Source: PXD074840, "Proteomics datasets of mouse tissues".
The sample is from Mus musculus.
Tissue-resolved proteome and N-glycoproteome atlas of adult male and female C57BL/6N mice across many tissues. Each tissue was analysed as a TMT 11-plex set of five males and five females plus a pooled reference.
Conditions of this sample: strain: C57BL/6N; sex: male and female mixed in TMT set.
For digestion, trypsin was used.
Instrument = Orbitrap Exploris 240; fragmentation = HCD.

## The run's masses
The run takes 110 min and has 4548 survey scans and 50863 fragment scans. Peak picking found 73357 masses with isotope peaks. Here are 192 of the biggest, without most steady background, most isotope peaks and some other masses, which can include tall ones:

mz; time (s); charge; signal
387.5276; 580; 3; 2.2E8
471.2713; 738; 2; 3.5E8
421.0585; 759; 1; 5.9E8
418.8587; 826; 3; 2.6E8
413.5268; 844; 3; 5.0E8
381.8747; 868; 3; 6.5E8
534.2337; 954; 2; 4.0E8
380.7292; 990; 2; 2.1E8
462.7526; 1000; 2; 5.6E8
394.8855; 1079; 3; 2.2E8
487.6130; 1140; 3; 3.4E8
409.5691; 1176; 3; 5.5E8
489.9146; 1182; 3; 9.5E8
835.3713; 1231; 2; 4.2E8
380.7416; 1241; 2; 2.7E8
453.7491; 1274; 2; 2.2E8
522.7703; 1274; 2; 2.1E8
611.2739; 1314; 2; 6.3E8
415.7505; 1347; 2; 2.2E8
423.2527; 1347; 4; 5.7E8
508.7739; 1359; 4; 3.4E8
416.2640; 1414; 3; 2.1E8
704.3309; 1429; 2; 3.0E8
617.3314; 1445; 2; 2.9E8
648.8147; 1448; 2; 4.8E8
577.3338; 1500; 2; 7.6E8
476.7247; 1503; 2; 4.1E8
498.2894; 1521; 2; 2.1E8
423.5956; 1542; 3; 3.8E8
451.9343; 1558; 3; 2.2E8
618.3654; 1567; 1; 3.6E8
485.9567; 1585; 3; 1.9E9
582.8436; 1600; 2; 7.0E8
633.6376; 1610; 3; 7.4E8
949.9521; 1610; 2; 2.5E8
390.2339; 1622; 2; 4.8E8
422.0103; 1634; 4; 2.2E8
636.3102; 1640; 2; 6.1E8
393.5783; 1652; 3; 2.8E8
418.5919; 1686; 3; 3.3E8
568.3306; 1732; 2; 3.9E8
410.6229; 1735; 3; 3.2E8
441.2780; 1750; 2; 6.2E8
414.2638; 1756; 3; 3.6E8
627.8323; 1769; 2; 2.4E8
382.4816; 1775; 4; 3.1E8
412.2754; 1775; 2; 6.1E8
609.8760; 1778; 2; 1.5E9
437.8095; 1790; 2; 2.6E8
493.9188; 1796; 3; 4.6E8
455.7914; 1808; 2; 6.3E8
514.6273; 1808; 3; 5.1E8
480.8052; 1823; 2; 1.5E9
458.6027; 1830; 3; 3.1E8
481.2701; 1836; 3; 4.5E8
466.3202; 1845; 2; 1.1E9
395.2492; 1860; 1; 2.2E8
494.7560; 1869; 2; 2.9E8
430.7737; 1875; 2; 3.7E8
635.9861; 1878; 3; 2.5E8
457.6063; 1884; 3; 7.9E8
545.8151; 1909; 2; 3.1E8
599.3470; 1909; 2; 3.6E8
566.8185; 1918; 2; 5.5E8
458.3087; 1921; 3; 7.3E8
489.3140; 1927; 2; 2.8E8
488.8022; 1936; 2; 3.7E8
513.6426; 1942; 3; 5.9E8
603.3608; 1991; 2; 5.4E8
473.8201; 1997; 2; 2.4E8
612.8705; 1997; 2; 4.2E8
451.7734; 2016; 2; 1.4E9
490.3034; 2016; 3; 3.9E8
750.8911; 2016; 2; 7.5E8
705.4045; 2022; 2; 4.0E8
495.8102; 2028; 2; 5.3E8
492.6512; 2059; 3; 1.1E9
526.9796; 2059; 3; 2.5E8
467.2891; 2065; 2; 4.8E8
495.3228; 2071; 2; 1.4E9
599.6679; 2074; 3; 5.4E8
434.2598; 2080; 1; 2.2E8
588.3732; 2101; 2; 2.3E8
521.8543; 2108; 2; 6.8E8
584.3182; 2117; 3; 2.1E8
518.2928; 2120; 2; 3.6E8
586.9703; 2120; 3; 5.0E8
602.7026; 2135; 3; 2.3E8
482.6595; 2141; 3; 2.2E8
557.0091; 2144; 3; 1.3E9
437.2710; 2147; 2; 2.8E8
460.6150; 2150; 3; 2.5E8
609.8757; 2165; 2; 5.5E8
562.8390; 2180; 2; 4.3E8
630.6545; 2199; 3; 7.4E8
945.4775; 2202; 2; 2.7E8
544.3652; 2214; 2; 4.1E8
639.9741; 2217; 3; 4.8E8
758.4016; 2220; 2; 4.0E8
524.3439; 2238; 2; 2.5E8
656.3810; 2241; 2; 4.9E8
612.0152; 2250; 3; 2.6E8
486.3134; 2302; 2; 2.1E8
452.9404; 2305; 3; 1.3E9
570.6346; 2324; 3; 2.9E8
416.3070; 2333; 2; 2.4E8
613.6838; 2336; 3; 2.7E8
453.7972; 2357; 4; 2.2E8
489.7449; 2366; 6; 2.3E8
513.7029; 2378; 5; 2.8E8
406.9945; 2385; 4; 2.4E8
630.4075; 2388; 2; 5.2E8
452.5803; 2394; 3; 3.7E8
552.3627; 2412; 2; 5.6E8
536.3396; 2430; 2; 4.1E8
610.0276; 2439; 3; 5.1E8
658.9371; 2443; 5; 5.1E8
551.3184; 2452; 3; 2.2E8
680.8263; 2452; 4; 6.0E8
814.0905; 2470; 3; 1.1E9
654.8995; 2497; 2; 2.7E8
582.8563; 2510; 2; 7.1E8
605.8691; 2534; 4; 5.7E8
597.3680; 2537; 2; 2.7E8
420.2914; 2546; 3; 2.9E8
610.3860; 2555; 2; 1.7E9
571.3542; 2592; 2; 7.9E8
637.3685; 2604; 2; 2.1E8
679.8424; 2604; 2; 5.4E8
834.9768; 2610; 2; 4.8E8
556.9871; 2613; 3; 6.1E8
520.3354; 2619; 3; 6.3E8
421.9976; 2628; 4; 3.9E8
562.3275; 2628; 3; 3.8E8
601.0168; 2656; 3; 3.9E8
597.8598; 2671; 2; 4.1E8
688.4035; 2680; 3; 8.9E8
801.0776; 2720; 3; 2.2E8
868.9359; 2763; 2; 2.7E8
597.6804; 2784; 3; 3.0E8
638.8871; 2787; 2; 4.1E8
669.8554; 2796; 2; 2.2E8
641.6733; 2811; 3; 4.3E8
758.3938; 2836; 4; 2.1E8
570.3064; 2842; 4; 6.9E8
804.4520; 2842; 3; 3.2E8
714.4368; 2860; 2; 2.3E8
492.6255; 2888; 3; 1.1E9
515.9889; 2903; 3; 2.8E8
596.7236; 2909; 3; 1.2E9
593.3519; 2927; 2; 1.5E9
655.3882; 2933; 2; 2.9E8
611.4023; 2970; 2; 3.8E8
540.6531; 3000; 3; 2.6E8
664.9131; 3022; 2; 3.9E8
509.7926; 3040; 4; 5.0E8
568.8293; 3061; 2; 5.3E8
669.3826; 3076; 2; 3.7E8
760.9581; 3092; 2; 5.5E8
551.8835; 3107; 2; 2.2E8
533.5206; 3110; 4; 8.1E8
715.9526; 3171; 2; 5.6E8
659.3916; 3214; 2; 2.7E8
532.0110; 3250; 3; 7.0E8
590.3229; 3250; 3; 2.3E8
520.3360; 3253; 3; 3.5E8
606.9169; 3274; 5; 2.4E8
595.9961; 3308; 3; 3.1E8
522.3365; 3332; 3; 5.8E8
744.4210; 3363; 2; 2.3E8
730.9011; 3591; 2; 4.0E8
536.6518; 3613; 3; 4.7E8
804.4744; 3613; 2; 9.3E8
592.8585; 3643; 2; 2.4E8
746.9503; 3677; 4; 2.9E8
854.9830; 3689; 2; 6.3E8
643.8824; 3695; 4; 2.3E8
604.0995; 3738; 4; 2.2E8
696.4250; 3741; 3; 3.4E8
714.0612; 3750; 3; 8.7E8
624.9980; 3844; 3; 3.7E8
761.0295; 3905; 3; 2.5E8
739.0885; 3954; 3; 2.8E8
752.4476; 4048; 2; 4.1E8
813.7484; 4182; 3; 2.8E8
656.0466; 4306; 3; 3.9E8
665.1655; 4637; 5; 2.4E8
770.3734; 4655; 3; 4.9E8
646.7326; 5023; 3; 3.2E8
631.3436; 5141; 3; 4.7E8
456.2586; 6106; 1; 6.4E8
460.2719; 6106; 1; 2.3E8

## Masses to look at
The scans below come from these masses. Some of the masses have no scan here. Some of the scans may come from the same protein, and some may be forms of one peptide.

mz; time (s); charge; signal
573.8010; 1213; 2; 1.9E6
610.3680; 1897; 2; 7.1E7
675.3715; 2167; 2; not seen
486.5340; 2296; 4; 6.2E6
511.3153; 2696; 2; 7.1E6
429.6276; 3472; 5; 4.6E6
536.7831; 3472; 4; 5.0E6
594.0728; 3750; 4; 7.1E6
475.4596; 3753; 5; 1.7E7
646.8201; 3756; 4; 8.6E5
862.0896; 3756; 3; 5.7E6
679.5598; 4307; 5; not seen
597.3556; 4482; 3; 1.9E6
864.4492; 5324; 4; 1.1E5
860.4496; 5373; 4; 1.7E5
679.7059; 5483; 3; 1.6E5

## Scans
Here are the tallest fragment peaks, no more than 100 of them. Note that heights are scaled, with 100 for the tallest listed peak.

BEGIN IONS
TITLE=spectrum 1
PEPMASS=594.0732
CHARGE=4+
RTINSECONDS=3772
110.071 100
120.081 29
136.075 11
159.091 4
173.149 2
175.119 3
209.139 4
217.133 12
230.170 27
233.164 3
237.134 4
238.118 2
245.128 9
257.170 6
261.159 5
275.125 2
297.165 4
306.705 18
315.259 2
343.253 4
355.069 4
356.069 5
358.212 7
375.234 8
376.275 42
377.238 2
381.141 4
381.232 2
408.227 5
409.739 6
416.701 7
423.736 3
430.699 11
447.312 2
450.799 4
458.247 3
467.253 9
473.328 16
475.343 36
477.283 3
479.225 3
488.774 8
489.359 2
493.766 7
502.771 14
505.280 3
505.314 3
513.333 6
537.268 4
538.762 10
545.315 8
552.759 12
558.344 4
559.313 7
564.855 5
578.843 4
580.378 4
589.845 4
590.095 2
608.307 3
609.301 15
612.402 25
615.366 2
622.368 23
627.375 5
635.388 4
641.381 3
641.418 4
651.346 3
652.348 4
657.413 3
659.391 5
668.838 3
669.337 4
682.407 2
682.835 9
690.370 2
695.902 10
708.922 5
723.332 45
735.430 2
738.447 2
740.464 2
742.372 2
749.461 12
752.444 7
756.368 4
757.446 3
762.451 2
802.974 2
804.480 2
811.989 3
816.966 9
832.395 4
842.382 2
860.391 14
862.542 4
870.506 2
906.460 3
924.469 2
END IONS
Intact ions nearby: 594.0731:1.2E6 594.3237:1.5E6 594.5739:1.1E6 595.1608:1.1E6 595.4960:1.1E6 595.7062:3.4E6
What each peak is: 376.28 [y_1 +K(tmt)] | 475.34 [y_2 +V] | 612.40 [y_3 +H] | 306.71 [y_3^2+] | 749.46 [y_4 +H] | 375.23 [y_4^2+] | 862.54 [y_5 +I] | 505.31 [y_6^2+ +F] | 578.84 [y_7^2+ +F] | 635.39 [y_8^2+ +L] | 708.92 [y_9^2+ +F] | 757.45 [y_10^2+ +P] | 377.24 [b_1 +(tmt)-F] | 537.27 [b_2 +C(cam)] | 608.31 [b_3 +A] | 723.33 [b_4 +D] | 860.39 [b_5 +H] | 430.70 [b_5^2+] | 479.23 [b_6^2+ +P] | 552.76 [b_7^2+ +F] | 609.30 [b_8^2+ +L] | 682.84 [b_9^2+ +F] | 756.37 [b_10^2+ +F] | 842.38 [b_5-H2O] | 832.40 [a_5] | 209.14 [internal-HV-CO] | 217.13 [internal-PF-CO] | 233.16 [internal-FL-CO] | 237.13 [internal-HV] | 245.13 [internal-PF] | 261.16 [internal-FL] | 275.13 [internal-HH] | 358.21 [internal-PFL] | 408.23 [internal-FLF] | 505.28 [internal-PFLF] | 652.35 [internal-PFLFF] | 110.07 [imm. H] | 120.08 [imm. F] | 230.17 [tag ion]
Best hit: (tmt)-FC(cam)ADHPFLFFIHHVK(tmt), probability 0.99

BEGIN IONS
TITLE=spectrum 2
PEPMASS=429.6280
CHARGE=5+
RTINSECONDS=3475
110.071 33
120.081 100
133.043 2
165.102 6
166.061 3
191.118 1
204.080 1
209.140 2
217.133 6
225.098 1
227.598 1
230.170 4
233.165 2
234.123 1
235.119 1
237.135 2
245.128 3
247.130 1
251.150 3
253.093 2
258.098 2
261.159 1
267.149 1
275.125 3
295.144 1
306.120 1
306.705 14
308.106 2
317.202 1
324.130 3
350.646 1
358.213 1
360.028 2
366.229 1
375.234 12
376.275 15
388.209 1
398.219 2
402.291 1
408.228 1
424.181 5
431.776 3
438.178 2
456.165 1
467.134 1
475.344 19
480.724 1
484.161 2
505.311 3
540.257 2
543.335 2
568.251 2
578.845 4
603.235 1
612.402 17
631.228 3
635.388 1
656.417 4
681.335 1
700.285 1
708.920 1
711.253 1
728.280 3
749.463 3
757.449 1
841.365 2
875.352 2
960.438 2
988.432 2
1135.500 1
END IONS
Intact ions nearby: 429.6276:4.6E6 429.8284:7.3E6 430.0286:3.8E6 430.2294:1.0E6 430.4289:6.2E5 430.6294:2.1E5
Relative to scan 1, this peptide measures about 229.16 Da lighter. The peaks in common include scan 1's y_3^2+, y_4, y_4^2+, y_6^2+, y_7^2+, y_8^2+, y_9^2+ and y_10^2+. Moved by the same mass, divided by the ion's charge: that scan's b_2 to 308.11, b_5 to 631.23, b_7^2+ to 438.18, b_9^2+ to 568.25.
What each peak is: 376.28 [y_1 +K(tmt)] | 475.34 [y_2 +V] | 612.40 [y_3 +H] | 306.71 [y_3^2+] | 749.46 [y_4 +H] | 375.23 [y_4^2+] | 431.78 [y_5^2+ +I] | 505.31 [y_6^2+ +F] | 578.85 [y_7^2+ +F] | 635.39 [y_8^2+ +L] | 708.92 [y_9^2+ +F] | 757.45 [y_10^2+ +P] | 308.11 [b_2 +FC(cam)] | 631.23 [b_5 +ADH] | 728.28 [b_6 +P] | 875.35 [b_7 +F] | 438.18 [b_7^2+] | 988.43 [b_8 +L] | 1135.50 [b_9 +F] | 568.25 [b_9^2+] | 603.24 [a_5] | 700.29 [a_6] | 960.44 [a_8] | 209.14 [internal-HV-CO] | 217.13 [internal-PF-CO] | 225.10 [internal-DH-CO] | 233.17 [internal-FL-CO] | 235.12 [internal-HP] | 237.14 [internal-HV] | 245.13 [internal-PF] | 247.13 [internal-HH-CO] | 251.15 [internal-IH] | 253.09 [internal-DH] | 261.16 [internal-FL] | 267.15 [internal-FF-CO] | 275.13 [internal-HH] | 295.14 [internal-FF] | 324.13 [internal-ADH] | 358.21 [internal-PFL] | 388.21 [internal-IHH] | 398.22 [internal-FIH] | 408.23 [internal-FLF] | 484.16 [internal-C(cam)ADH] | 110.07 [imm. H] | 120.08 [imm. F] | 133.04 [imm. C(cam)] | 230.17 [tag ion]
Best hit: FC(cam)ADHPFLFFIHHVK(tmt), probability 0.99

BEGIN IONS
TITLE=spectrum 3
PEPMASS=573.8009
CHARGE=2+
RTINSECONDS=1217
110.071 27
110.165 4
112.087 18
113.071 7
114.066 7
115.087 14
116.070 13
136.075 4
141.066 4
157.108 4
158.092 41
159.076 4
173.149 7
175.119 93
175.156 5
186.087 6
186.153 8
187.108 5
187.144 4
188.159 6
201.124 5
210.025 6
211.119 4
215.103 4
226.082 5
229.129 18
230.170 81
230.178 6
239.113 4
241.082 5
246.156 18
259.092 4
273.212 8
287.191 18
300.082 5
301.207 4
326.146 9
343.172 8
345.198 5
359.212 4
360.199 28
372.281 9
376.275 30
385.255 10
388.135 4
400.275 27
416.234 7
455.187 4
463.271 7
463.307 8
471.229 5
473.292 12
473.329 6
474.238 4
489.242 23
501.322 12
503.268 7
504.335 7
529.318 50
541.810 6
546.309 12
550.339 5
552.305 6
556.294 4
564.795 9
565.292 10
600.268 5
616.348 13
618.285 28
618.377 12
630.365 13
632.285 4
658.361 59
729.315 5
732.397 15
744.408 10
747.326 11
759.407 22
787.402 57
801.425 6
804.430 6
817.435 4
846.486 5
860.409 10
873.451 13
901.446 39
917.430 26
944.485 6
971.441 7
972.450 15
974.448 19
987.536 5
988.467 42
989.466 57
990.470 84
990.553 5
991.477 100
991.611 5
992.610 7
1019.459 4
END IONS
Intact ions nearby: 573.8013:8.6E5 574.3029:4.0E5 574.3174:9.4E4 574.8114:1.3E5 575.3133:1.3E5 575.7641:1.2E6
What each peak is: 175.12 [y_1 +R] | 246.16 [y_2 +A] | 360.20 [y_3 +N] | 489.24 [y_4 +E] | 618.29 [y_5 +E] | 747.33 [y_6 +E] | 860.41 [y_7 +L] | 287.19 [b_1 +(tmt)-G] | 400.28 [b_2 +L] | 529.32 [b_3 +E] | 658.36 [b_4 +E] | 787.40 [b_5 +E] | 901.45 [b_6 +N] | 157.11 [y_1-H2O] | 158.09 [y_1-NH3] | 229.13 [y_2-NH3] | 343.17 [y_3-NH3] | 471.23 [y_4-H2O] | 600.27 [y_5-H2O] | 729.32 [y_6-H2O] | 372.28 [a_2] | 501.32 [a_3] | 630.37 [a_4] | 759.41 [a_5] | 873.45 [a_6] | 564.80 [p-H2O^2+] | 565.29 [p-NH3^2+] | 388.14 [internal-EEE] | 112.09 [imm. R-NH3] | 230.17 [tag ion]
Best hit: (tmt)-GLEEENAR, probability 0.99

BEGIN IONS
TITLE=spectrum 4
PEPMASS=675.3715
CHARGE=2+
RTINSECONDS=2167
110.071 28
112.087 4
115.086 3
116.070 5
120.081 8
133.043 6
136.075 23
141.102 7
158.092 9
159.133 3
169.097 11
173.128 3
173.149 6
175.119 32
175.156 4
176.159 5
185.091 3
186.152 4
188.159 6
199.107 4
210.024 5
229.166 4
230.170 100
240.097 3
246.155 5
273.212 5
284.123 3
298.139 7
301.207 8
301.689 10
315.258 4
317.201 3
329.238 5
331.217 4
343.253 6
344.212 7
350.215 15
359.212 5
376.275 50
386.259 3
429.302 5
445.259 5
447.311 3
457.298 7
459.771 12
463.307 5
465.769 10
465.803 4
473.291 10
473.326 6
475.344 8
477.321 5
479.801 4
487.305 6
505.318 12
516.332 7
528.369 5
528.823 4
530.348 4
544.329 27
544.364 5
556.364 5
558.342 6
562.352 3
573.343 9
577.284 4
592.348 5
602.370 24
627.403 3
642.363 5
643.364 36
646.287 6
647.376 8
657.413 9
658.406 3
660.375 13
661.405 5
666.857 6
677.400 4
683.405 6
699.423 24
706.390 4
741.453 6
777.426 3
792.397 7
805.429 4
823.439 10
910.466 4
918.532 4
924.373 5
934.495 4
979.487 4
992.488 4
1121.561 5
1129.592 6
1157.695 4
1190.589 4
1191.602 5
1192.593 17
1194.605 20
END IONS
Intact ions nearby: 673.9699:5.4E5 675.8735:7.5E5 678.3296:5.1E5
What each peak is: 175.12 [y_1 +R] | 246.16 [y_2 +A] | 343.25 [b_1 +(tmt)-I] | 544.33 [b_3 +SN] | 657.41 [b_4 +I] | 918.53 [b_6 +NF] | 158.09 [y_1-NH3] | 315.26 [a_1] | 516.33 [a_3] | 666.86 [p-NH3^2+] | 112.09 [imm. R-NH3] | 120.08 [imm. F] | 230.17 [tag ion]
Best hit: (tmt)-ISNINFEGAR, probability 0.35 or K(tmt)DAFADAVQR, probability 0.15 or something unlisted, probability 0.50

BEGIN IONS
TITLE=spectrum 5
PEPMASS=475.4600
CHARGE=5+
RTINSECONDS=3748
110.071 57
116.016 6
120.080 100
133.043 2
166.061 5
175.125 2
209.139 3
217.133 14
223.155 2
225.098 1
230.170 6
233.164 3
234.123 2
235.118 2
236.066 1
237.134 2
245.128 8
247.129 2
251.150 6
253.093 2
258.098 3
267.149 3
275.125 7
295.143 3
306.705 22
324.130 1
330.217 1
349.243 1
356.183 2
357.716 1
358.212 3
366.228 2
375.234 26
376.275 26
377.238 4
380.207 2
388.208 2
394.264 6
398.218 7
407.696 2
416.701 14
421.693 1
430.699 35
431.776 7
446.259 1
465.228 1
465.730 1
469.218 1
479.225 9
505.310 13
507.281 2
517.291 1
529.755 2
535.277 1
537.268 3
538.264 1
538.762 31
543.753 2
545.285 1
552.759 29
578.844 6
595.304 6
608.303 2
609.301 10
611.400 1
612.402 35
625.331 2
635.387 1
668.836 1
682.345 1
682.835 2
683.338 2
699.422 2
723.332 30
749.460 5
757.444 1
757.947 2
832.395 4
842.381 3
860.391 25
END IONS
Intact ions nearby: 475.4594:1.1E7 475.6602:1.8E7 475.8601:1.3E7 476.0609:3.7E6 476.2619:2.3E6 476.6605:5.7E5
Same neutral mass as scan 1, in a different charge state and at about the same time. Recurring here: scan 1's y_3, y_3^2+, y_4, y_4^2+, y_6^2+, y_7^2+, y_8^2+ and y_10^2+.
What each peak is: 376.28 [y_1 +K(tmt)] | 612.40 [y_3 +HV] | 306.71 [y_3^2+] | 749.46 [y_4 +H] | 375.23 [y_4^2+] | 431.78 [y_5^2+ +I] | 505.31 [y_6^2+ +F] | 578.84 [y_7^2+ +F] | 635.39 [y_8^2+ +L] | 757.44 [y_10^2+ +PF] | 377.24 [b_1 +(tmt)-F] | 537.27 [b_2 +C(cam)] | 608.30 [b_3 +A] | 723.33 [b_4 +D] | 860.39 [b_5 +H] | 430.70 [b_5^2+] | 479.23 [b_6^2+ +P] | 552.76 [b_7^2+ +F] | 609.30 [b_8^2+ +L] | 682.84 [b_9^2+ +F] | 842.38 [b_5-H2O] | 421.69 [b_5-H2O^2+] | 543.75 [b_7-H2O^2+] | 349.24 [a_1] | 832.40 [a_5] | 209.14 [internal-HV-CO] | 217.13 [internal-PF-CO] | 223.16 [internal-IH-CO] | 225.10 [internal-DH-CO] | 235.12 [internal-HP] | 237.13 [internal-HV] | 245.13 [internal-PF] | 247.13 [internal-HH-CO] | 251.15 [internal-IH] | 253.09 [internal-DH] | 267.15 [internal-FF-CO] | 275.13 [internal-HH] | 295.14 [internal-FF] | 324.13 [internal-ADH] | 358.21 [internal-PFL] | 388.21 [internal-IHH] | 398.22 [internal-FIH] | 535.28 [internal-FIHH] | 545.29 [internal-FFIH] | 110.07 [imm. H] | 120.08 [imm. F] | 133.04 [imm. C(cam)] | 230.17 [tag ion] | 683.34 [b_9^2+ isotope] | 757.95 [y_10^2+ isotope]
Best hit: (tmt)-FC(cam)ADHPFLFFIHHVK(tmt), probability 0.99

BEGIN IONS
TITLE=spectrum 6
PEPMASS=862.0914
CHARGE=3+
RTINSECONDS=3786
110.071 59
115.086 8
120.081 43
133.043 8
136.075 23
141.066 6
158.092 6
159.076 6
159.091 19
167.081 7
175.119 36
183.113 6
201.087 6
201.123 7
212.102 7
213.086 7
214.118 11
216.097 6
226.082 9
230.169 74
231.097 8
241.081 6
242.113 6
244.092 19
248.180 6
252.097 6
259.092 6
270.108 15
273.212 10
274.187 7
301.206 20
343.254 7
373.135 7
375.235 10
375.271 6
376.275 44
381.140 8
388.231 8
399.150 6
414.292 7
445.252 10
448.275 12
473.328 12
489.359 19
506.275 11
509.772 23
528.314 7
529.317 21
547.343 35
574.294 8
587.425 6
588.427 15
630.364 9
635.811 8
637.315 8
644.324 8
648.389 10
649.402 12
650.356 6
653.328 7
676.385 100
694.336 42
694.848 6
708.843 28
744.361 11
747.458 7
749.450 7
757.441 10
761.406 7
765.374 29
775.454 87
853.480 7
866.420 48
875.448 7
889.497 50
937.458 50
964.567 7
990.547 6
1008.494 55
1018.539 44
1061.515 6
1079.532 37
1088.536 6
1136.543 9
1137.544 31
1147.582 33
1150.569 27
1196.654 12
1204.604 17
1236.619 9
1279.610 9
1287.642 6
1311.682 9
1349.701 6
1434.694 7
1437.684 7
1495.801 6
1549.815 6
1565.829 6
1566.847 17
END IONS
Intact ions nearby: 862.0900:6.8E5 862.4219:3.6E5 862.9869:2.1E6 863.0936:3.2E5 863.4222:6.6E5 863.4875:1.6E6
What each peak is: 175.12 [y_1 +R] | 274.19 [y_2 +V] | 375.24 [y_3 +T] | 506.28 [y_4 +M] | 637.32 [y_5 +M] | 694.34 [y_6 +G] | 765.37 [y_7 +A] | 866.42 [y_8 +T] | 937.46 [y_9 +A] | 1008.49 [y_10 +A] | 1079.53 [y_11 +A] | 1150.57 [y_12 +A] | 1279.61 [y_13 +E] | 1437.68 [y_15 +GT] | 301.21 [b_1 +(tmt)-A] | 448.28 [b_2 +F] | 547.34 [b_3 +V] | 676.39 [b_4 +E] | 775.45 [b_5 +V] | 889.50 [b_6 +N] | 1018.54 [b_7 +E] | 1147.58 [b_8 +E] | 1204.60 [b_9 +G] | 1434.69 [b_11 +TE] | 158.09 [y_1-NH3] | 1061.52 [y_11-H2O] | 757.44 [b_5-H2O] | 1287.64 [b_10-H2O] | 273.21 [a_1] | 648.39 [a_4] | 747.46 [a_5] | 990.55 [a_7] | 141.07 [internal-GT-H2O] | 159.08 [internal-GT] | 183.11 [internal-TV-H2O] | 201.09 [internal-EA] | 201.12 [internal-TV] | 213.09 [internal-TE-H2O] | 214.12 [internal-VN] | 216.10 [internal-NE-CO] | 226.08 [internal-NE-H2O] | 231.10 [internal-TE] | 241.08 [internal-EE-H2O] | 244.09 [internal-NE] | 259.09 [internal-EE] | 373.14 [internal-NEE] | 120.08 [imm. F] | 230.17 [tag ion]
Best hit: (tmt)-AFVEVNEEGTEAAAATAGMMTVR, probability 0.99

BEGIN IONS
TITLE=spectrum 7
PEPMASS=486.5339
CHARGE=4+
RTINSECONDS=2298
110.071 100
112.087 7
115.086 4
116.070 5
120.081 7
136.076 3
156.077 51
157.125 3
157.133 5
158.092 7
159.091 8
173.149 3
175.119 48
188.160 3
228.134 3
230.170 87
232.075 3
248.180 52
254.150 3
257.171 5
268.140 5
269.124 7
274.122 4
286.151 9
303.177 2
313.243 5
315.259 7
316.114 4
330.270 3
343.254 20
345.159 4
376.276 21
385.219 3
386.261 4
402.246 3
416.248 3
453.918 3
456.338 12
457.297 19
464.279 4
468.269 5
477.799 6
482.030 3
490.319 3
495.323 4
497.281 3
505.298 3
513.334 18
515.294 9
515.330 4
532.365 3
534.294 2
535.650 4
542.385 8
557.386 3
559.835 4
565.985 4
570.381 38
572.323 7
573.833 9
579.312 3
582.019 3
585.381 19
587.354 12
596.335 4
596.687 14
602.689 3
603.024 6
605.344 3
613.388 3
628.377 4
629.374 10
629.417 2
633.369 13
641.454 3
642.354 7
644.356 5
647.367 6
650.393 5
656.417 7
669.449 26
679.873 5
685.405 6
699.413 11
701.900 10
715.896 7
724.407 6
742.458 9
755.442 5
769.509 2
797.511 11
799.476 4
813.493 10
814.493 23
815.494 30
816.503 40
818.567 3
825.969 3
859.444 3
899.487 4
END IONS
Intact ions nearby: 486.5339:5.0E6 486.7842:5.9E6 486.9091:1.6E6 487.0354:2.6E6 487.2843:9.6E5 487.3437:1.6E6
What each peak is: 376.28 [y_1 +K(tmt)] | 513.33 [y_2 +H] | 257.17 [y_2^2+] | 534.29 [y_11^3+] | 343.25 [b_1 +(tmt)-L] | 456.34 [b_2 +L] | 799.48 [b_5 +DEV] | 715.90 [b_10^2+] | 495.32 [y_2-H2O] | 315.26 [a_1] | 482.03 [p-H2O^4+] | 110.07 [imm. H] | 112.09 [imm. R-NH3] | 230.17 [tag ion]
Best hit: (tmt)-LLDEVIQSM(ox)RHK(tmt), probability 0.40 or something unlisted, probability 0.60

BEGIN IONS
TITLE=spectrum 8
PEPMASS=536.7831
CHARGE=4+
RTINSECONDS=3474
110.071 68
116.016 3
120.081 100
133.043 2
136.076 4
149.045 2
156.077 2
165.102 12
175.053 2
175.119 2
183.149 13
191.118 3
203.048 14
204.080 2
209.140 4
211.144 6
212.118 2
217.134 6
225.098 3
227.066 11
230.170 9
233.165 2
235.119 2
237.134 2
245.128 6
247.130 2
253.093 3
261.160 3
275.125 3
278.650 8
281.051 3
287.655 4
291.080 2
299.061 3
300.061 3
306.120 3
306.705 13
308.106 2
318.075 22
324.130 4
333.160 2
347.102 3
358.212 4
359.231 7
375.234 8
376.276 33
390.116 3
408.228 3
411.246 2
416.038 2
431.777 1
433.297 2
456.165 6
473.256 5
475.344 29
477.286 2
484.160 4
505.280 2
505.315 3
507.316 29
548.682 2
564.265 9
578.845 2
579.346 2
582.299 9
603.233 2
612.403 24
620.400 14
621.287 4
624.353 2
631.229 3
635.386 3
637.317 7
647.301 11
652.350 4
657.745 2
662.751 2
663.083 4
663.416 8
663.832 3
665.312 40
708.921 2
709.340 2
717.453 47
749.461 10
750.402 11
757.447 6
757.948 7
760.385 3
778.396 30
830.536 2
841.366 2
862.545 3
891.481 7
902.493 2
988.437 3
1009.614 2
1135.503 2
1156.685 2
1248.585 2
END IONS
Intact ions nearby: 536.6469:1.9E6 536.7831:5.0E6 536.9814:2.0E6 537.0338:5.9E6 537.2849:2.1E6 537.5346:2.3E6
Same neutral mass as scan 2, at another charge and at about the same time. Shared peaks include scan 2's y_4, y_4^2+, y_5^2+, y_6^2+, y_7^2+, y_8^2+, y_9^2+ and y_10^2+.
What each peak is: 376.28 [y_1 +K(tmt)] | 475.34 [y_2 +V] | 612.40 [y_3 +H] | 306.71 [y_3^2+] | 749.46 [y_4 +H] | 375.23 [y_4^2+] | 862.55 [y_5 +I] | 431.78 [y_5^2+] | 1009.61 [y_6 +F] | 505.32 [y_6^2+] | 1156.69 [y_7 +F] | 578.85 [y_7^2+] | 635.39 [y_8^2+ +L] | 708.92 [y_9^2+ +F] | 757.45 [y_10^2+ +P] | 308.11 [b_2 +FC(cam)] | 631.23 [b_5 +ADH] | 988.44 [b_8 +PFL] | 1135.50 [b_9 +F] | 603.23 [a_5] | 324.13 [internal-ADH] | 347.10 [internal-C(cam)AD] | 358.21 [internal-PFL] | 408.23 [internal-FLF] | 484.16 [internal-C(cam)ADH] | 505.28 [internal-PFLF] | 652.35 [internal-PFLFF] | 110.07 [imm. H] | 120.08 [imm. F] | 133.04 [imm. C(cam)] | 230.17 [tag ion] | 579.35 [y_7^2+ isotope] | 757.95 [y_10^2+ isotope]
Best hit: FC(cam)ADHPFLFFIHHVK(tmt), probability 0.99

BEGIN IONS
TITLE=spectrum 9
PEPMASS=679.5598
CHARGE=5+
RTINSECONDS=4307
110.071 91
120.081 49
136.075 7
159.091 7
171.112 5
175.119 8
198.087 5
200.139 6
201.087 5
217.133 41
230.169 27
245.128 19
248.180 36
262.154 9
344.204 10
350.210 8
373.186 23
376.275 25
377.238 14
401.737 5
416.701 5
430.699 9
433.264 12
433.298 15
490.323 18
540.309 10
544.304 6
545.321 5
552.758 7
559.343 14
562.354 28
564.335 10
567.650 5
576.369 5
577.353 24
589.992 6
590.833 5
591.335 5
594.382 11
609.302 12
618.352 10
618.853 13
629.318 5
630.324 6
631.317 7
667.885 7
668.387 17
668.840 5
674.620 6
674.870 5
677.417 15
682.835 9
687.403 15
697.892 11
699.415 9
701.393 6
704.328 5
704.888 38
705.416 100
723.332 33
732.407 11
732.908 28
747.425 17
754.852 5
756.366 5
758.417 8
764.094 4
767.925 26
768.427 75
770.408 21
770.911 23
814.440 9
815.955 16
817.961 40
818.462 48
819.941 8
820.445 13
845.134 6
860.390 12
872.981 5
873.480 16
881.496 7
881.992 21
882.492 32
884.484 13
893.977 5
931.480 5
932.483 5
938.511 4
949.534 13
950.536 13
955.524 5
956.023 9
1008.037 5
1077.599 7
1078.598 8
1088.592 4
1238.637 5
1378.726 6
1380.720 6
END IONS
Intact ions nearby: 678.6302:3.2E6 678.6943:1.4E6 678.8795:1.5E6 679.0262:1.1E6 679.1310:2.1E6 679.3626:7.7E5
What each peak is: 175.12 [y_1 +R] | 697.89 [y_10^2+] | 747.43 [y_11^2+ +V] | 815.96 [y_12^2+ +H] | 544.30 [y_12^3+] | 884.48 [y_13^2+ +H] | 589.99 [y_13^3+] | 377.24 [b_1 +(tmt)-F] | 723.33 [b_4 +C(cam)AD] | 860.39 [b_5 +H] | 430.70 [b_5^2+] | 552.76 [b_7^2+ +PF] | 609.30 [b_8^2+ +L] | 682.84 [b_9^2+ +F] | 756.37 [b_10^2+ +F] | 110.07 [imm. H] | 120.08 [imm. F] | 230.17 [tag ion]
Best hit: (tmt)-FC(cam)ADHPFLFFIHHVK(tmt)TNGILFC(cam)GR isolated at M+2, probability 0.95

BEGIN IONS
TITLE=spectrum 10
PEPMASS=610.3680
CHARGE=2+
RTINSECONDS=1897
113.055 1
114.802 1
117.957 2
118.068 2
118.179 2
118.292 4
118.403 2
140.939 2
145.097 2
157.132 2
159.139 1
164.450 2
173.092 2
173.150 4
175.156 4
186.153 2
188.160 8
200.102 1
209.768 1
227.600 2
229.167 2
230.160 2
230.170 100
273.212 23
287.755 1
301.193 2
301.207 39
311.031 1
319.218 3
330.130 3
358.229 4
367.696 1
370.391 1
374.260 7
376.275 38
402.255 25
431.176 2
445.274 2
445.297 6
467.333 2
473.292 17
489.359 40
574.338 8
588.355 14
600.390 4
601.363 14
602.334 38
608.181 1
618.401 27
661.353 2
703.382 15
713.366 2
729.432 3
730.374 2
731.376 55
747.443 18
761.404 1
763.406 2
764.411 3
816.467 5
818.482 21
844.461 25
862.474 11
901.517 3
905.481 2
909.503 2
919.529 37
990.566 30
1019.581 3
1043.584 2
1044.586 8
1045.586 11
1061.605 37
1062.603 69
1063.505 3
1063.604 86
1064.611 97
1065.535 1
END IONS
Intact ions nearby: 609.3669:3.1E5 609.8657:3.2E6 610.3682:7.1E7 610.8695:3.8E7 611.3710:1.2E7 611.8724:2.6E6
What each peak is: 376.28 [y_1 +K(tmt)] | 489.36 [y_2 +L] | 618.40 [y_3 +E] | 747.44 [y_4 +E] | 818.48 [y_5 +A] | 919.53 [y_6 +T] | 301.21 [b_1 +(tmt)-A] | 402.26 [b_2 +T] | 473.29 [b_3 +A] | 602.33 [b_4 +E] | 731.38 [b_5 +E] | 844.46 [b_6 +L] | 600.39 [y_3-H2O] | 729.43 [y_4-H2O] | 901.52 [y_6-H2O] | 713.37 [b_5-H2O] | 273.21 [a_1] | 374.26 [a_2] | 445.30 [a_3] | 574.34 [a_4] | 703.38 [a_5] | 816.47 [a_6] | 601.36 [p-H2O^2+] | 145.10 [internal-TA-CO] | 173.09 [internal-TA] | 330.13 [internal-AEE] | 431.18 [internal-TAEE] | 230.17 [tag ion]
Best hit: (tmt)-ATAEELK(tmt), probability 0.99

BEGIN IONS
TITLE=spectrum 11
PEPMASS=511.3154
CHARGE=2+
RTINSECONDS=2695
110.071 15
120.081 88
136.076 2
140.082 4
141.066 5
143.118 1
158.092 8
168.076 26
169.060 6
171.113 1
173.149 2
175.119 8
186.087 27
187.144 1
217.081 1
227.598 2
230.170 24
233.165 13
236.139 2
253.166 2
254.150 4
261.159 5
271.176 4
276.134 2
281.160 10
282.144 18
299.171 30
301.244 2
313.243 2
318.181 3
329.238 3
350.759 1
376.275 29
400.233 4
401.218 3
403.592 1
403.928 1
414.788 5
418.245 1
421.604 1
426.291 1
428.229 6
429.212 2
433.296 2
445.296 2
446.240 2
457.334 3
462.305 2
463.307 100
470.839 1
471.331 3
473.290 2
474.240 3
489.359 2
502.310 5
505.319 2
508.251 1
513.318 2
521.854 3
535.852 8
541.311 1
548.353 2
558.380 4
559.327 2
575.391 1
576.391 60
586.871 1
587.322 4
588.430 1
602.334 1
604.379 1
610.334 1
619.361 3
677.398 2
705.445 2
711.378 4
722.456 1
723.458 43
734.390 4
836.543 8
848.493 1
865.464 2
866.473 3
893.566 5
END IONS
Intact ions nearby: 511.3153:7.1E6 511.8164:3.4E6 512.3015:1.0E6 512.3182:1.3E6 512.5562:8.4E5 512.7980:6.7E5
What each peak is: 376.28 [y_1 +K(tmt)] | 463.31 [y_2 +S] | 576.39 [y_3 +L] | 723.46 [y_4 +F] | 836.54 [y_5 +L] | 893.57 [y_6 +G] | 186.09 [b_2 +QG] | 299.17 [b_3 +L] | 446.24 [b_4 +F] | 559.33 [b_5 +L] | 445.30 [y_2-H2O] | 558.38 [y_3-H2O] | 705.45 [y_4-H2O] | 168.08 [b_2-H2O] | 169.06 [b_2-NH3] | 281.16 [b_3-H2O] | 282.14 [b_3-NH3] | 428.23 [b_4-H2O] | 429.21 [b_4-NH3] | 541.31 [b_5-H2O] | 158.09 [a_2] | 271.18 [a_3] | 418.25 [a_4] | 502.31 [p-H2O^2+] | 143.12 [internal-GL-CO] | 171.11 [internal-GL] | 233.17 [internal-LF-CO] | 261.16 [internal-LF] | 318.18 [internal-GLF] | 120.08 [imm. F] | 230.17 [tag ion]
Best hit: QGLFLSK(tmt), probability 0.99

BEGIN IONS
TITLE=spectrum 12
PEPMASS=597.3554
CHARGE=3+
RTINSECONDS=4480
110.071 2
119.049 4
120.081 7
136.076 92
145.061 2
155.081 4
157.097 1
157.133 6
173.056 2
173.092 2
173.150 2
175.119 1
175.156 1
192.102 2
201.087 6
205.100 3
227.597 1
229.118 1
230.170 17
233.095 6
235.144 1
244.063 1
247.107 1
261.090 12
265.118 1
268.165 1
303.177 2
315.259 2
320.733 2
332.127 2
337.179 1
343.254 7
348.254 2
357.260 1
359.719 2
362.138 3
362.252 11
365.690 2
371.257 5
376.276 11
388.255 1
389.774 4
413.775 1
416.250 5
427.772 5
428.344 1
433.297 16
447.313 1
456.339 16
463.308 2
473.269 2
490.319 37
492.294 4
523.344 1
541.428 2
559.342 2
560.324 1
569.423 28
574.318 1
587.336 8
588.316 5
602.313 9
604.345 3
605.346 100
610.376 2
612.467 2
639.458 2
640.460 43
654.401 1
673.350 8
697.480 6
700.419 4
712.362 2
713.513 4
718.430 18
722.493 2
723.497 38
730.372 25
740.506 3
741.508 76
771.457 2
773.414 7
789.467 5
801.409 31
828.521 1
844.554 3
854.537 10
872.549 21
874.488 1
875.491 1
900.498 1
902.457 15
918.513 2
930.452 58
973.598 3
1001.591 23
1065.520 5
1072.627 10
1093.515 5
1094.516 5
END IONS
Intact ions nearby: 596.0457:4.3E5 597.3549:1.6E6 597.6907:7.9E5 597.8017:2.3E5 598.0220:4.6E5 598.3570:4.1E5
What each peak is: 376.28 [y_1 +K(tmt)] | 433.30 [y_2 +G] | 490.32 [y_3 +G] | 343.25 [b_1 +(tmt)-L] | 456.34 [b_2 +L] | 569.42 [b_3 +L] | 640.46 [b_4 +A] | 741.51 [b_5 +T] | 872.55 [b_6 +M] | 1001.59 [b_7 +E] | 1072.63 [b_8 +A] | 587.34 [y_4-NH3] | 700.42 [y_5-NH3] | 771.46 [y_6-NH3] | 900.50 [y_7-NH3] | 602.31 [y_10-NH3^2+] | 723.50 [b_5-H2O] | 854.54 [b_6-H2O] | 315.26 [a_1] | 428.34 [a_2] | 541.43 [a_3] | 612.47 [a_4] | 713.51 [a_5] | 844.55 [a_6] | 973.60 [a_7] | 332.13 [internal-MEA] | 362.14 [internal-TME] | 230.17 [tag ion]
Best hit: (tmt)-LLLATMEALNGGK(tmt) isolated at M+1, probability 0.90

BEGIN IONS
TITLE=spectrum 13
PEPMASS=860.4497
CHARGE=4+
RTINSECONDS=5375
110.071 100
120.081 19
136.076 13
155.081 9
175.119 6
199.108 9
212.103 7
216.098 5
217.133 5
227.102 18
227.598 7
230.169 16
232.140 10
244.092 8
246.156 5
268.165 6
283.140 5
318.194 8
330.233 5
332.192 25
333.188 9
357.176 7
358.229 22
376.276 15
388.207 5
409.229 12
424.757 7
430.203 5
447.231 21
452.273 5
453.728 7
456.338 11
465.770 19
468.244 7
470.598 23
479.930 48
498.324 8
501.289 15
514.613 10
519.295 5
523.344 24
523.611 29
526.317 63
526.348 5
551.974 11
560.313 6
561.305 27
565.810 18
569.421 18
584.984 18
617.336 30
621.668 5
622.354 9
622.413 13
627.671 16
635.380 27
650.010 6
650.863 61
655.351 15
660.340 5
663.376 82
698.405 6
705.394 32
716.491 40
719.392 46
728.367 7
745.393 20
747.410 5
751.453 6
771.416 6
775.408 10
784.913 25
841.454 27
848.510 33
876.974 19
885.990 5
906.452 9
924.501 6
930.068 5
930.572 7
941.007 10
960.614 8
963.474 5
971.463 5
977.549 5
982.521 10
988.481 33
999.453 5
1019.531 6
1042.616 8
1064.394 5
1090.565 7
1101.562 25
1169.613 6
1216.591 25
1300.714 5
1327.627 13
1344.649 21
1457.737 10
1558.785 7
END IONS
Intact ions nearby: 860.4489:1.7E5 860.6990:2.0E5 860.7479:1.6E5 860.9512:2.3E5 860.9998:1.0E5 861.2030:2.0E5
What each peak is: 175.12 [y_1 +R] | 232.14 [y_2 +G] | 333.19 [y_3 +T] | 447.23 [y_4 +N] | 560.31 [y_5 +I] | 617.34 [y_6 +G] | 745.39 [y_7 +Q] | 988.48 [y_9 +EN] | 1101.56 [y_10 +L] | 1216.59 [y_11 +D] | 1344.65 [y_12 +Q] | 1457.74 [y_13 +L] | 1558.79 [y_14 +T] | 358.23 [b_2 +(tmt)-GA] | 526.32 [b_4 +PA] | 663.38 [b_5 +H] | 332.19 [b_5^2+] | 409.23 [b_7^2+ +PG] | 465.77 [b_8^2+ +L] | 501.29 [b_9^2+ +A] | 565.81 [b_10^2+ +E] | 622.35 [b_11^2+ +L] | 1300.71 [b_12 +G] | 650.86 [b_12^2+] | 719.39 [b_13^2+ +H] | 479.93 [b_13^3+] | 784.91 [b_14^2+ +M] | 523.61 [b_14^3+] | 841.45 [b_15^2+ +L] | 561.31 [b_15^3+] | 876.97 [b_16^2+ +A] | 584.98 [b_16^3+] | 941.01 [b_17^2+ +Q] | 627.67 [b_17^3+] | 1169.61 [b_21^2+] | 430.20 [y_4-NH3] | 728.37 [y_7-NH3] | 1327.63 [y_12-NH3] | 982.52 [b_18-H2O^2+] | 330.23 [a_2] | 498.32 [a_4] | 635.38 [a_5] | 155.08 [internal-PG] | 216.10 [internal-NT] | 244.09 [internal-QD] | 268.17 [internal-PGL] | 357.18 [internal-LQD] | 468.24 [internal-PGLAE] | 110.07 [imm. H] | 230.17 [tag ion]
Best hit: (tmt)-GAPAHPGLAELGHMLAQTLQDLENQGINTGR, probability 0.99

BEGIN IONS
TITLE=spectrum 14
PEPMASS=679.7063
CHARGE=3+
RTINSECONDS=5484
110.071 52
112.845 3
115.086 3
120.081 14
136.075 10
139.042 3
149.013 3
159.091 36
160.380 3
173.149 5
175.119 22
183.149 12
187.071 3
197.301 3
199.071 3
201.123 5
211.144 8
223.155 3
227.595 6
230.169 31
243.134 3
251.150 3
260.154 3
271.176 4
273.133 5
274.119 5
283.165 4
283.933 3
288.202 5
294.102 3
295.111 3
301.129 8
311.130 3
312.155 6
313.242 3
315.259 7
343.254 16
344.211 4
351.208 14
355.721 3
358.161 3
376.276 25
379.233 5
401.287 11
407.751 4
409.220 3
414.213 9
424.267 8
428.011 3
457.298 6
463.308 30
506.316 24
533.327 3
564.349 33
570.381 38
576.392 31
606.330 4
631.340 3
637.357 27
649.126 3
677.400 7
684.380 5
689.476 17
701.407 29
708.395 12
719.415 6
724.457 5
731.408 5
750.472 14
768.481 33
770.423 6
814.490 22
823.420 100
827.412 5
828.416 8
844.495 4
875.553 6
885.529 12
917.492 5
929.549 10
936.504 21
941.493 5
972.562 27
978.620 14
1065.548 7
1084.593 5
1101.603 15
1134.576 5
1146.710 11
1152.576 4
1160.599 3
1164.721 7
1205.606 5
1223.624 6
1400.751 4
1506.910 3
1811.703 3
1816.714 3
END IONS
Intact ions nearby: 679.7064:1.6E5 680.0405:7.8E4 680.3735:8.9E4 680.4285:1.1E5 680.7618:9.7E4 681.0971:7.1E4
What each peak is: 175.12 [y_1 +R] | 288.20 [y_2 +L] | 401.29 [y_3 +I] | 564.35 [y_4 +Y] | 701.41 [y_5 +H] | 351.21 [y_5^2+] | 814.49 [y_6 +L] | 407.75 [y_6^2+] | 885.53 [y_7 +A] | 972.56 [y_8 +S] | 1101.60 [y_9 +E] | 1400.75 [y_12 +ADL] | 343.25 [b_1 +(tmt)-I] | 506.32 [b_2 +Y] | 637.36 [b_3 +M] | 708.40 [b_4 +A] | 823.42 [b_5 +D] | 936.50 [b_6 +L] | 1065.55 [b_7 +E] | 1152.58 [b_8 +S] | 1223.62 [b_9 +A] | 271.18 [y_2-NH3] | 684.38 [y_5-NH3] | 1134.58 [b_8-H2O] | 1205.61 [b_9-H2O] | 315.26 [a_1] | 187.07 [internal-AD] | 223.16 [internal-LH-CO] | 243.13 [internal-LE] | 251.15 [internal-LH] | 273.13 [internal-HY-CO] | 295.11 [internal-YM] | 301.13 [internal-HY] | 358.16 [internal-DLE] | 409.22 [internal-SALH] | 414.21 [internal-LHY] | 110.07 [imm. H] | 136.08 [imm. Y] | 230.17 [tag ion]
Best hit: (tmt)-IYMADLESALHYILR, probability 0.99
Another precursor seems to contribute: (tmt)-NLLPTPIVSWLISK(tmt), charge 3, m/z 680.43; its peaks: 376.28 [y_1] | 457.30 [b_2] | 463.31 [y_2] | 570.38 [b_3] | 576.39 [y_3] | 689.48 [y_4] | 768.48 [b_5] | 875.55 [y_5] | 978.62 [b_7] | 1164.72 [b_9]

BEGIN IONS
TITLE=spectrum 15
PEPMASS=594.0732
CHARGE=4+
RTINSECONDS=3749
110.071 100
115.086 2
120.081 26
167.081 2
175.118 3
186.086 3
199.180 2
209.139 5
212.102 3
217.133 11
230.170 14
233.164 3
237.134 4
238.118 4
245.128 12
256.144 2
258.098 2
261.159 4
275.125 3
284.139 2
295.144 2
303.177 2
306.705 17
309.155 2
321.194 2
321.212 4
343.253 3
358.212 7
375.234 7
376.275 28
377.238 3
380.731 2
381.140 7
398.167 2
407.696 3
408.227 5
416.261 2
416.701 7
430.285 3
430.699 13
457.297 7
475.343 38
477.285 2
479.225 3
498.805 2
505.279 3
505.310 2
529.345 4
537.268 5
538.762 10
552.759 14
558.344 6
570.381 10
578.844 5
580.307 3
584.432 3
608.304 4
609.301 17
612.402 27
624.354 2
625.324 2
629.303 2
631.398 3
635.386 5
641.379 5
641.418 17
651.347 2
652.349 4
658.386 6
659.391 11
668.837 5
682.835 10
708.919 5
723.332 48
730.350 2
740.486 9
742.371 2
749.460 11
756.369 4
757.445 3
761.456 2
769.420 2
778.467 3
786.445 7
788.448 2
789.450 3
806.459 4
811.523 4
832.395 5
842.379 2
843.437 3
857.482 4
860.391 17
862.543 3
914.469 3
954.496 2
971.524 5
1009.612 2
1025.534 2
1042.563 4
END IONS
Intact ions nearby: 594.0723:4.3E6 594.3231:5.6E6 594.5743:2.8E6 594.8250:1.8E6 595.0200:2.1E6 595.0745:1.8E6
Same precursor as scan 1 and at about the same time. The peaks in common include scan 1's y_4, y_4^2+, y_5, y_6^2+, y_7^2+, y_8^2+, y_9^2+ and y_10^2+.
What each peak is: 376.28 [y_1 +K(tmt)] | 475.34 [y_2 +V] | 612.40 [y_3 +H] | 306.71 [y_3^2+] | 749.46 [y_4 +H] | 375.23 [y_4^2+] | 862.54 [y_5 +I] | 1009.61 [y_6 +F] | 505.31 [y_6^2+] | 578.84 [y_7^2+ +F] | 635.39 [y_8^2+ +L] | 708.92 [y_9^2+ +F] | 757.45 [y_10^2+ +P] | 377.24 [b_1 +(tmt)-F] | 537.27 [b_2 +C(cam)] | 608.30 [b_3 +A] | 723.33 [b_4 +D] | 860.39 [b_5 +H] | 430.70 [b_5^2+] | 479.23 [b_6^2+ +P] | 552.76 [b_7^2+ +F] | 609.30 [b_8^2+ +L] | 682.84 [b_9^2+ +F] | 756.37 [b_10^2+ +F] | 842.38 [b_5-H2O] | 580.31 [a_3] | 832.40 [a_5] | 209.14 [internal-HV-CO] | 217.13 [internal-PF-CO] | 233.16 [internal-FL-CO] | 237.13 [internal-HV] | 245.13 [internal-PF] | 261.16 [internal-FL] | 275.13 [internal-HH] | 295.14 [internal-FF] | 358.21 [internal-PFL] | 408.23 [internal-FLF] | 505.28 [internal-PFLF] | 652.35 [internal-PFLFF] | 110.07 [imm. H] | 120.08 [imm. F] | 230.17 [tag ion]
Best hit: (tmt)-FC(cam)ADHPFLFFIHHVK(tmt), probability 0.99

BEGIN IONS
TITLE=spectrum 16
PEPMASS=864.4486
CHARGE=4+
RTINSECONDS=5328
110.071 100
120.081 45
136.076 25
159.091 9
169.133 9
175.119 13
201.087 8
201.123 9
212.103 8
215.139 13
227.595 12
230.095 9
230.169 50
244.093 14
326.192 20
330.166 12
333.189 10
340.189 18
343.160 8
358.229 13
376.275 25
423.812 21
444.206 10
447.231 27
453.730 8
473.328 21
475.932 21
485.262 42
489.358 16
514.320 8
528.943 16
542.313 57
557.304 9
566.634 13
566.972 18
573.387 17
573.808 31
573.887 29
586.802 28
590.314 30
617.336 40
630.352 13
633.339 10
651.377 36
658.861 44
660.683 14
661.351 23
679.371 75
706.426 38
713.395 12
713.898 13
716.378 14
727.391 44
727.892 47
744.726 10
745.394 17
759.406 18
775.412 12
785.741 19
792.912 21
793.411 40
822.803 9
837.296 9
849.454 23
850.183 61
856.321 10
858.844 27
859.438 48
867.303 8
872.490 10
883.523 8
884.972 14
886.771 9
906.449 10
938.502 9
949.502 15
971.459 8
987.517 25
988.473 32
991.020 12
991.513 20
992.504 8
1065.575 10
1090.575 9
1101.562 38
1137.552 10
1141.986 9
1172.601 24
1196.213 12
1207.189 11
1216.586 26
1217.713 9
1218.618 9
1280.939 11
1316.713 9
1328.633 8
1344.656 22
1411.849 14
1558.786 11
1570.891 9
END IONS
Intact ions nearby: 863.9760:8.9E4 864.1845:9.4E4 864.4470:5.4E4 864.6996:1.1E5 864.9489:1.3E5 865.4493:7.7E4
Against scan 13, the neutral mass is about 16.00 Da heavier. Shared peaks include scan 13's y_4, y_6, y_7, y_9, y_10, y_11, y_12 and y_14. Shifted by that mass, divided by the ion's charge: scan 13's b_4 to 542.31, b_5 to 679.37, b_5^2+ to 340.19, b_10^2+ to 573.81, b_11^2+ to 630.35.
What each peak is: 175.12 [y_1 +R] | 333.19 [y_3 +TG] | 447.23 [y_4 +N] | 617.34 [y_6 +GI] | 745.39 [y_7 +Q] | 859.44 [y_8 +N] | 988.47 [y_9 +E] | 1101.56 [y_10 +L] | 1216.59 [y_11 +D] | 1344.66 [y_12 +Q] | 1558.79 [y_14 +TL] | 358.23 [b_2 +(tmt)-GA] | 542.31 [b_4 +P(ox)A] | 679.37 [b_5 +H] | 340.19 [b_5^2+] | 573.81 [b_10^2+] | 630.35 [b_11^2+ +L] | 1316.71 [b_12 +G] | 658.86 [b_12^2+] | 727.39 [b_13^2+ +H] | 485.26 [b_13^3+] | 792.91 [b_14^2+ +M] | 528.94 [b_14^3+] | 849.45 [b_15^2+ +L] | 566.63 [b_15^3+] | 884.97 [b_16^2+ +A] | 590.31 [b_16^3+] | 971.46 [y_9-NH3] | 992.50 [y_18-H2O^2+] | 991.02 [b_18-NH3^2+] | 514.32 [a_4] | 651.38 [a_5] | 201.09 [internal-AE] | 215.14 [internal-TL] | 244.09 [internal-QD] | 110.07 [imm. H] | 230.17 [tag ion] | 566.97 [b_15^3+ isotope] | 727.89 [b_13^2+ isotope] | 991.51 [b_18-NH3^2+ isotope]
Best hit: (tmt)-GAP(ox)AHPGLAELGHMLAQTLQDLENQGINTGR, probability 0.98

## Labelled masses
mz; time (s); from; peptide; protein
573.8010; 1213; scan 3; (tmt)-GLEEENAR; Pbxip1
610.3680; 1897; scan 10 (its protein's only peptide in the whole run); (tmt)-ATAEELK(tmt); Rassf8 (rests on one peptide)
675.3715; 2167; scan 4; (tmt)-ISNINFEGAR (only a guess); -
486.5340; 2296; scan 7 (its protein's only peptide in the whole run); (tmt)-LLDEVIQSM(ox)RHK(tmt) (only a guess); Exosc8, if the peptide is right (rests on one peptide)
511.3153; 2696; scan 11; QGLFLSK(tmt); Serpinb6 (or a close relative)
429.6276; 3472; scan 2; FC(cam)ADHPFLFFIHHVK(tmt); Serpinb6
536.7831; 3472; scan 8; FC(cam)ADHPFLFFIHHVK(tmt); Serpinb6
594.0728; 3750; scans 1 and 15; (tmt)-FC(cam)ADHPFLFFIHHVK(tmt); Serpinb6
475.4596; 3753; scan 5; (tmt)-FC(cam)ADHPFLFFIHHVK(tmt); Serpinb6
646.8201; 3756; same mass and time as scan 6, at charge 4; (tmt)-AFVEVNEEGTEAAAATAGMMTVR; Serpinb6
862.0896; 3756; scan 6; (tmt)-AFVEVNEEGTEAAAATAGMMTVR; Serpinb6
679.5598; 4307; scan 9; (tmt)-FC(cam)ADHPFLFFIHHVK(tmt)TNGILFC(cam)GR isolated at M+2; Serpinb6
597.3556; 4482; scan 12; (tmt)-LLLATMEALNGGK(tmt) isolated at M+1; Aldh1a1
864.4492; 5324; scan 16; (tmt)-GAP(ox)AHPGLAELGHMLAQTLQDLENQGINTGR; Pbxip1
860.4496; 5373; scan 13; (tmt)-GAPAHPGLAELGHMLAQTLQDLENQGINTGR; Pbxip1
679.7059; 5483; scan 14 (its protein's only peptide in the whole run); (tmt)-IYMADLESALHYILR; Qsox1 (rests on one peptide)

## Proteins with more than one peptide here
- Scans 1, 2, 5, 6, 8, 9, 11 and 15: 4 peptides of Serpin B6 (Serpinb6, Q60854). These scans cover residues 310-316, 321-343 and 351-374 of its 378 residues. 1 of the peptides could also come from a close relative.
- Scans 3, 13 and 16: 2 peptides of Pre-B-cell leukemia transcription factor-interacting protein 1 (Pbxip1, Q3TVI8). These scans cover residues 305-312 and 422-452 of its 727 residues.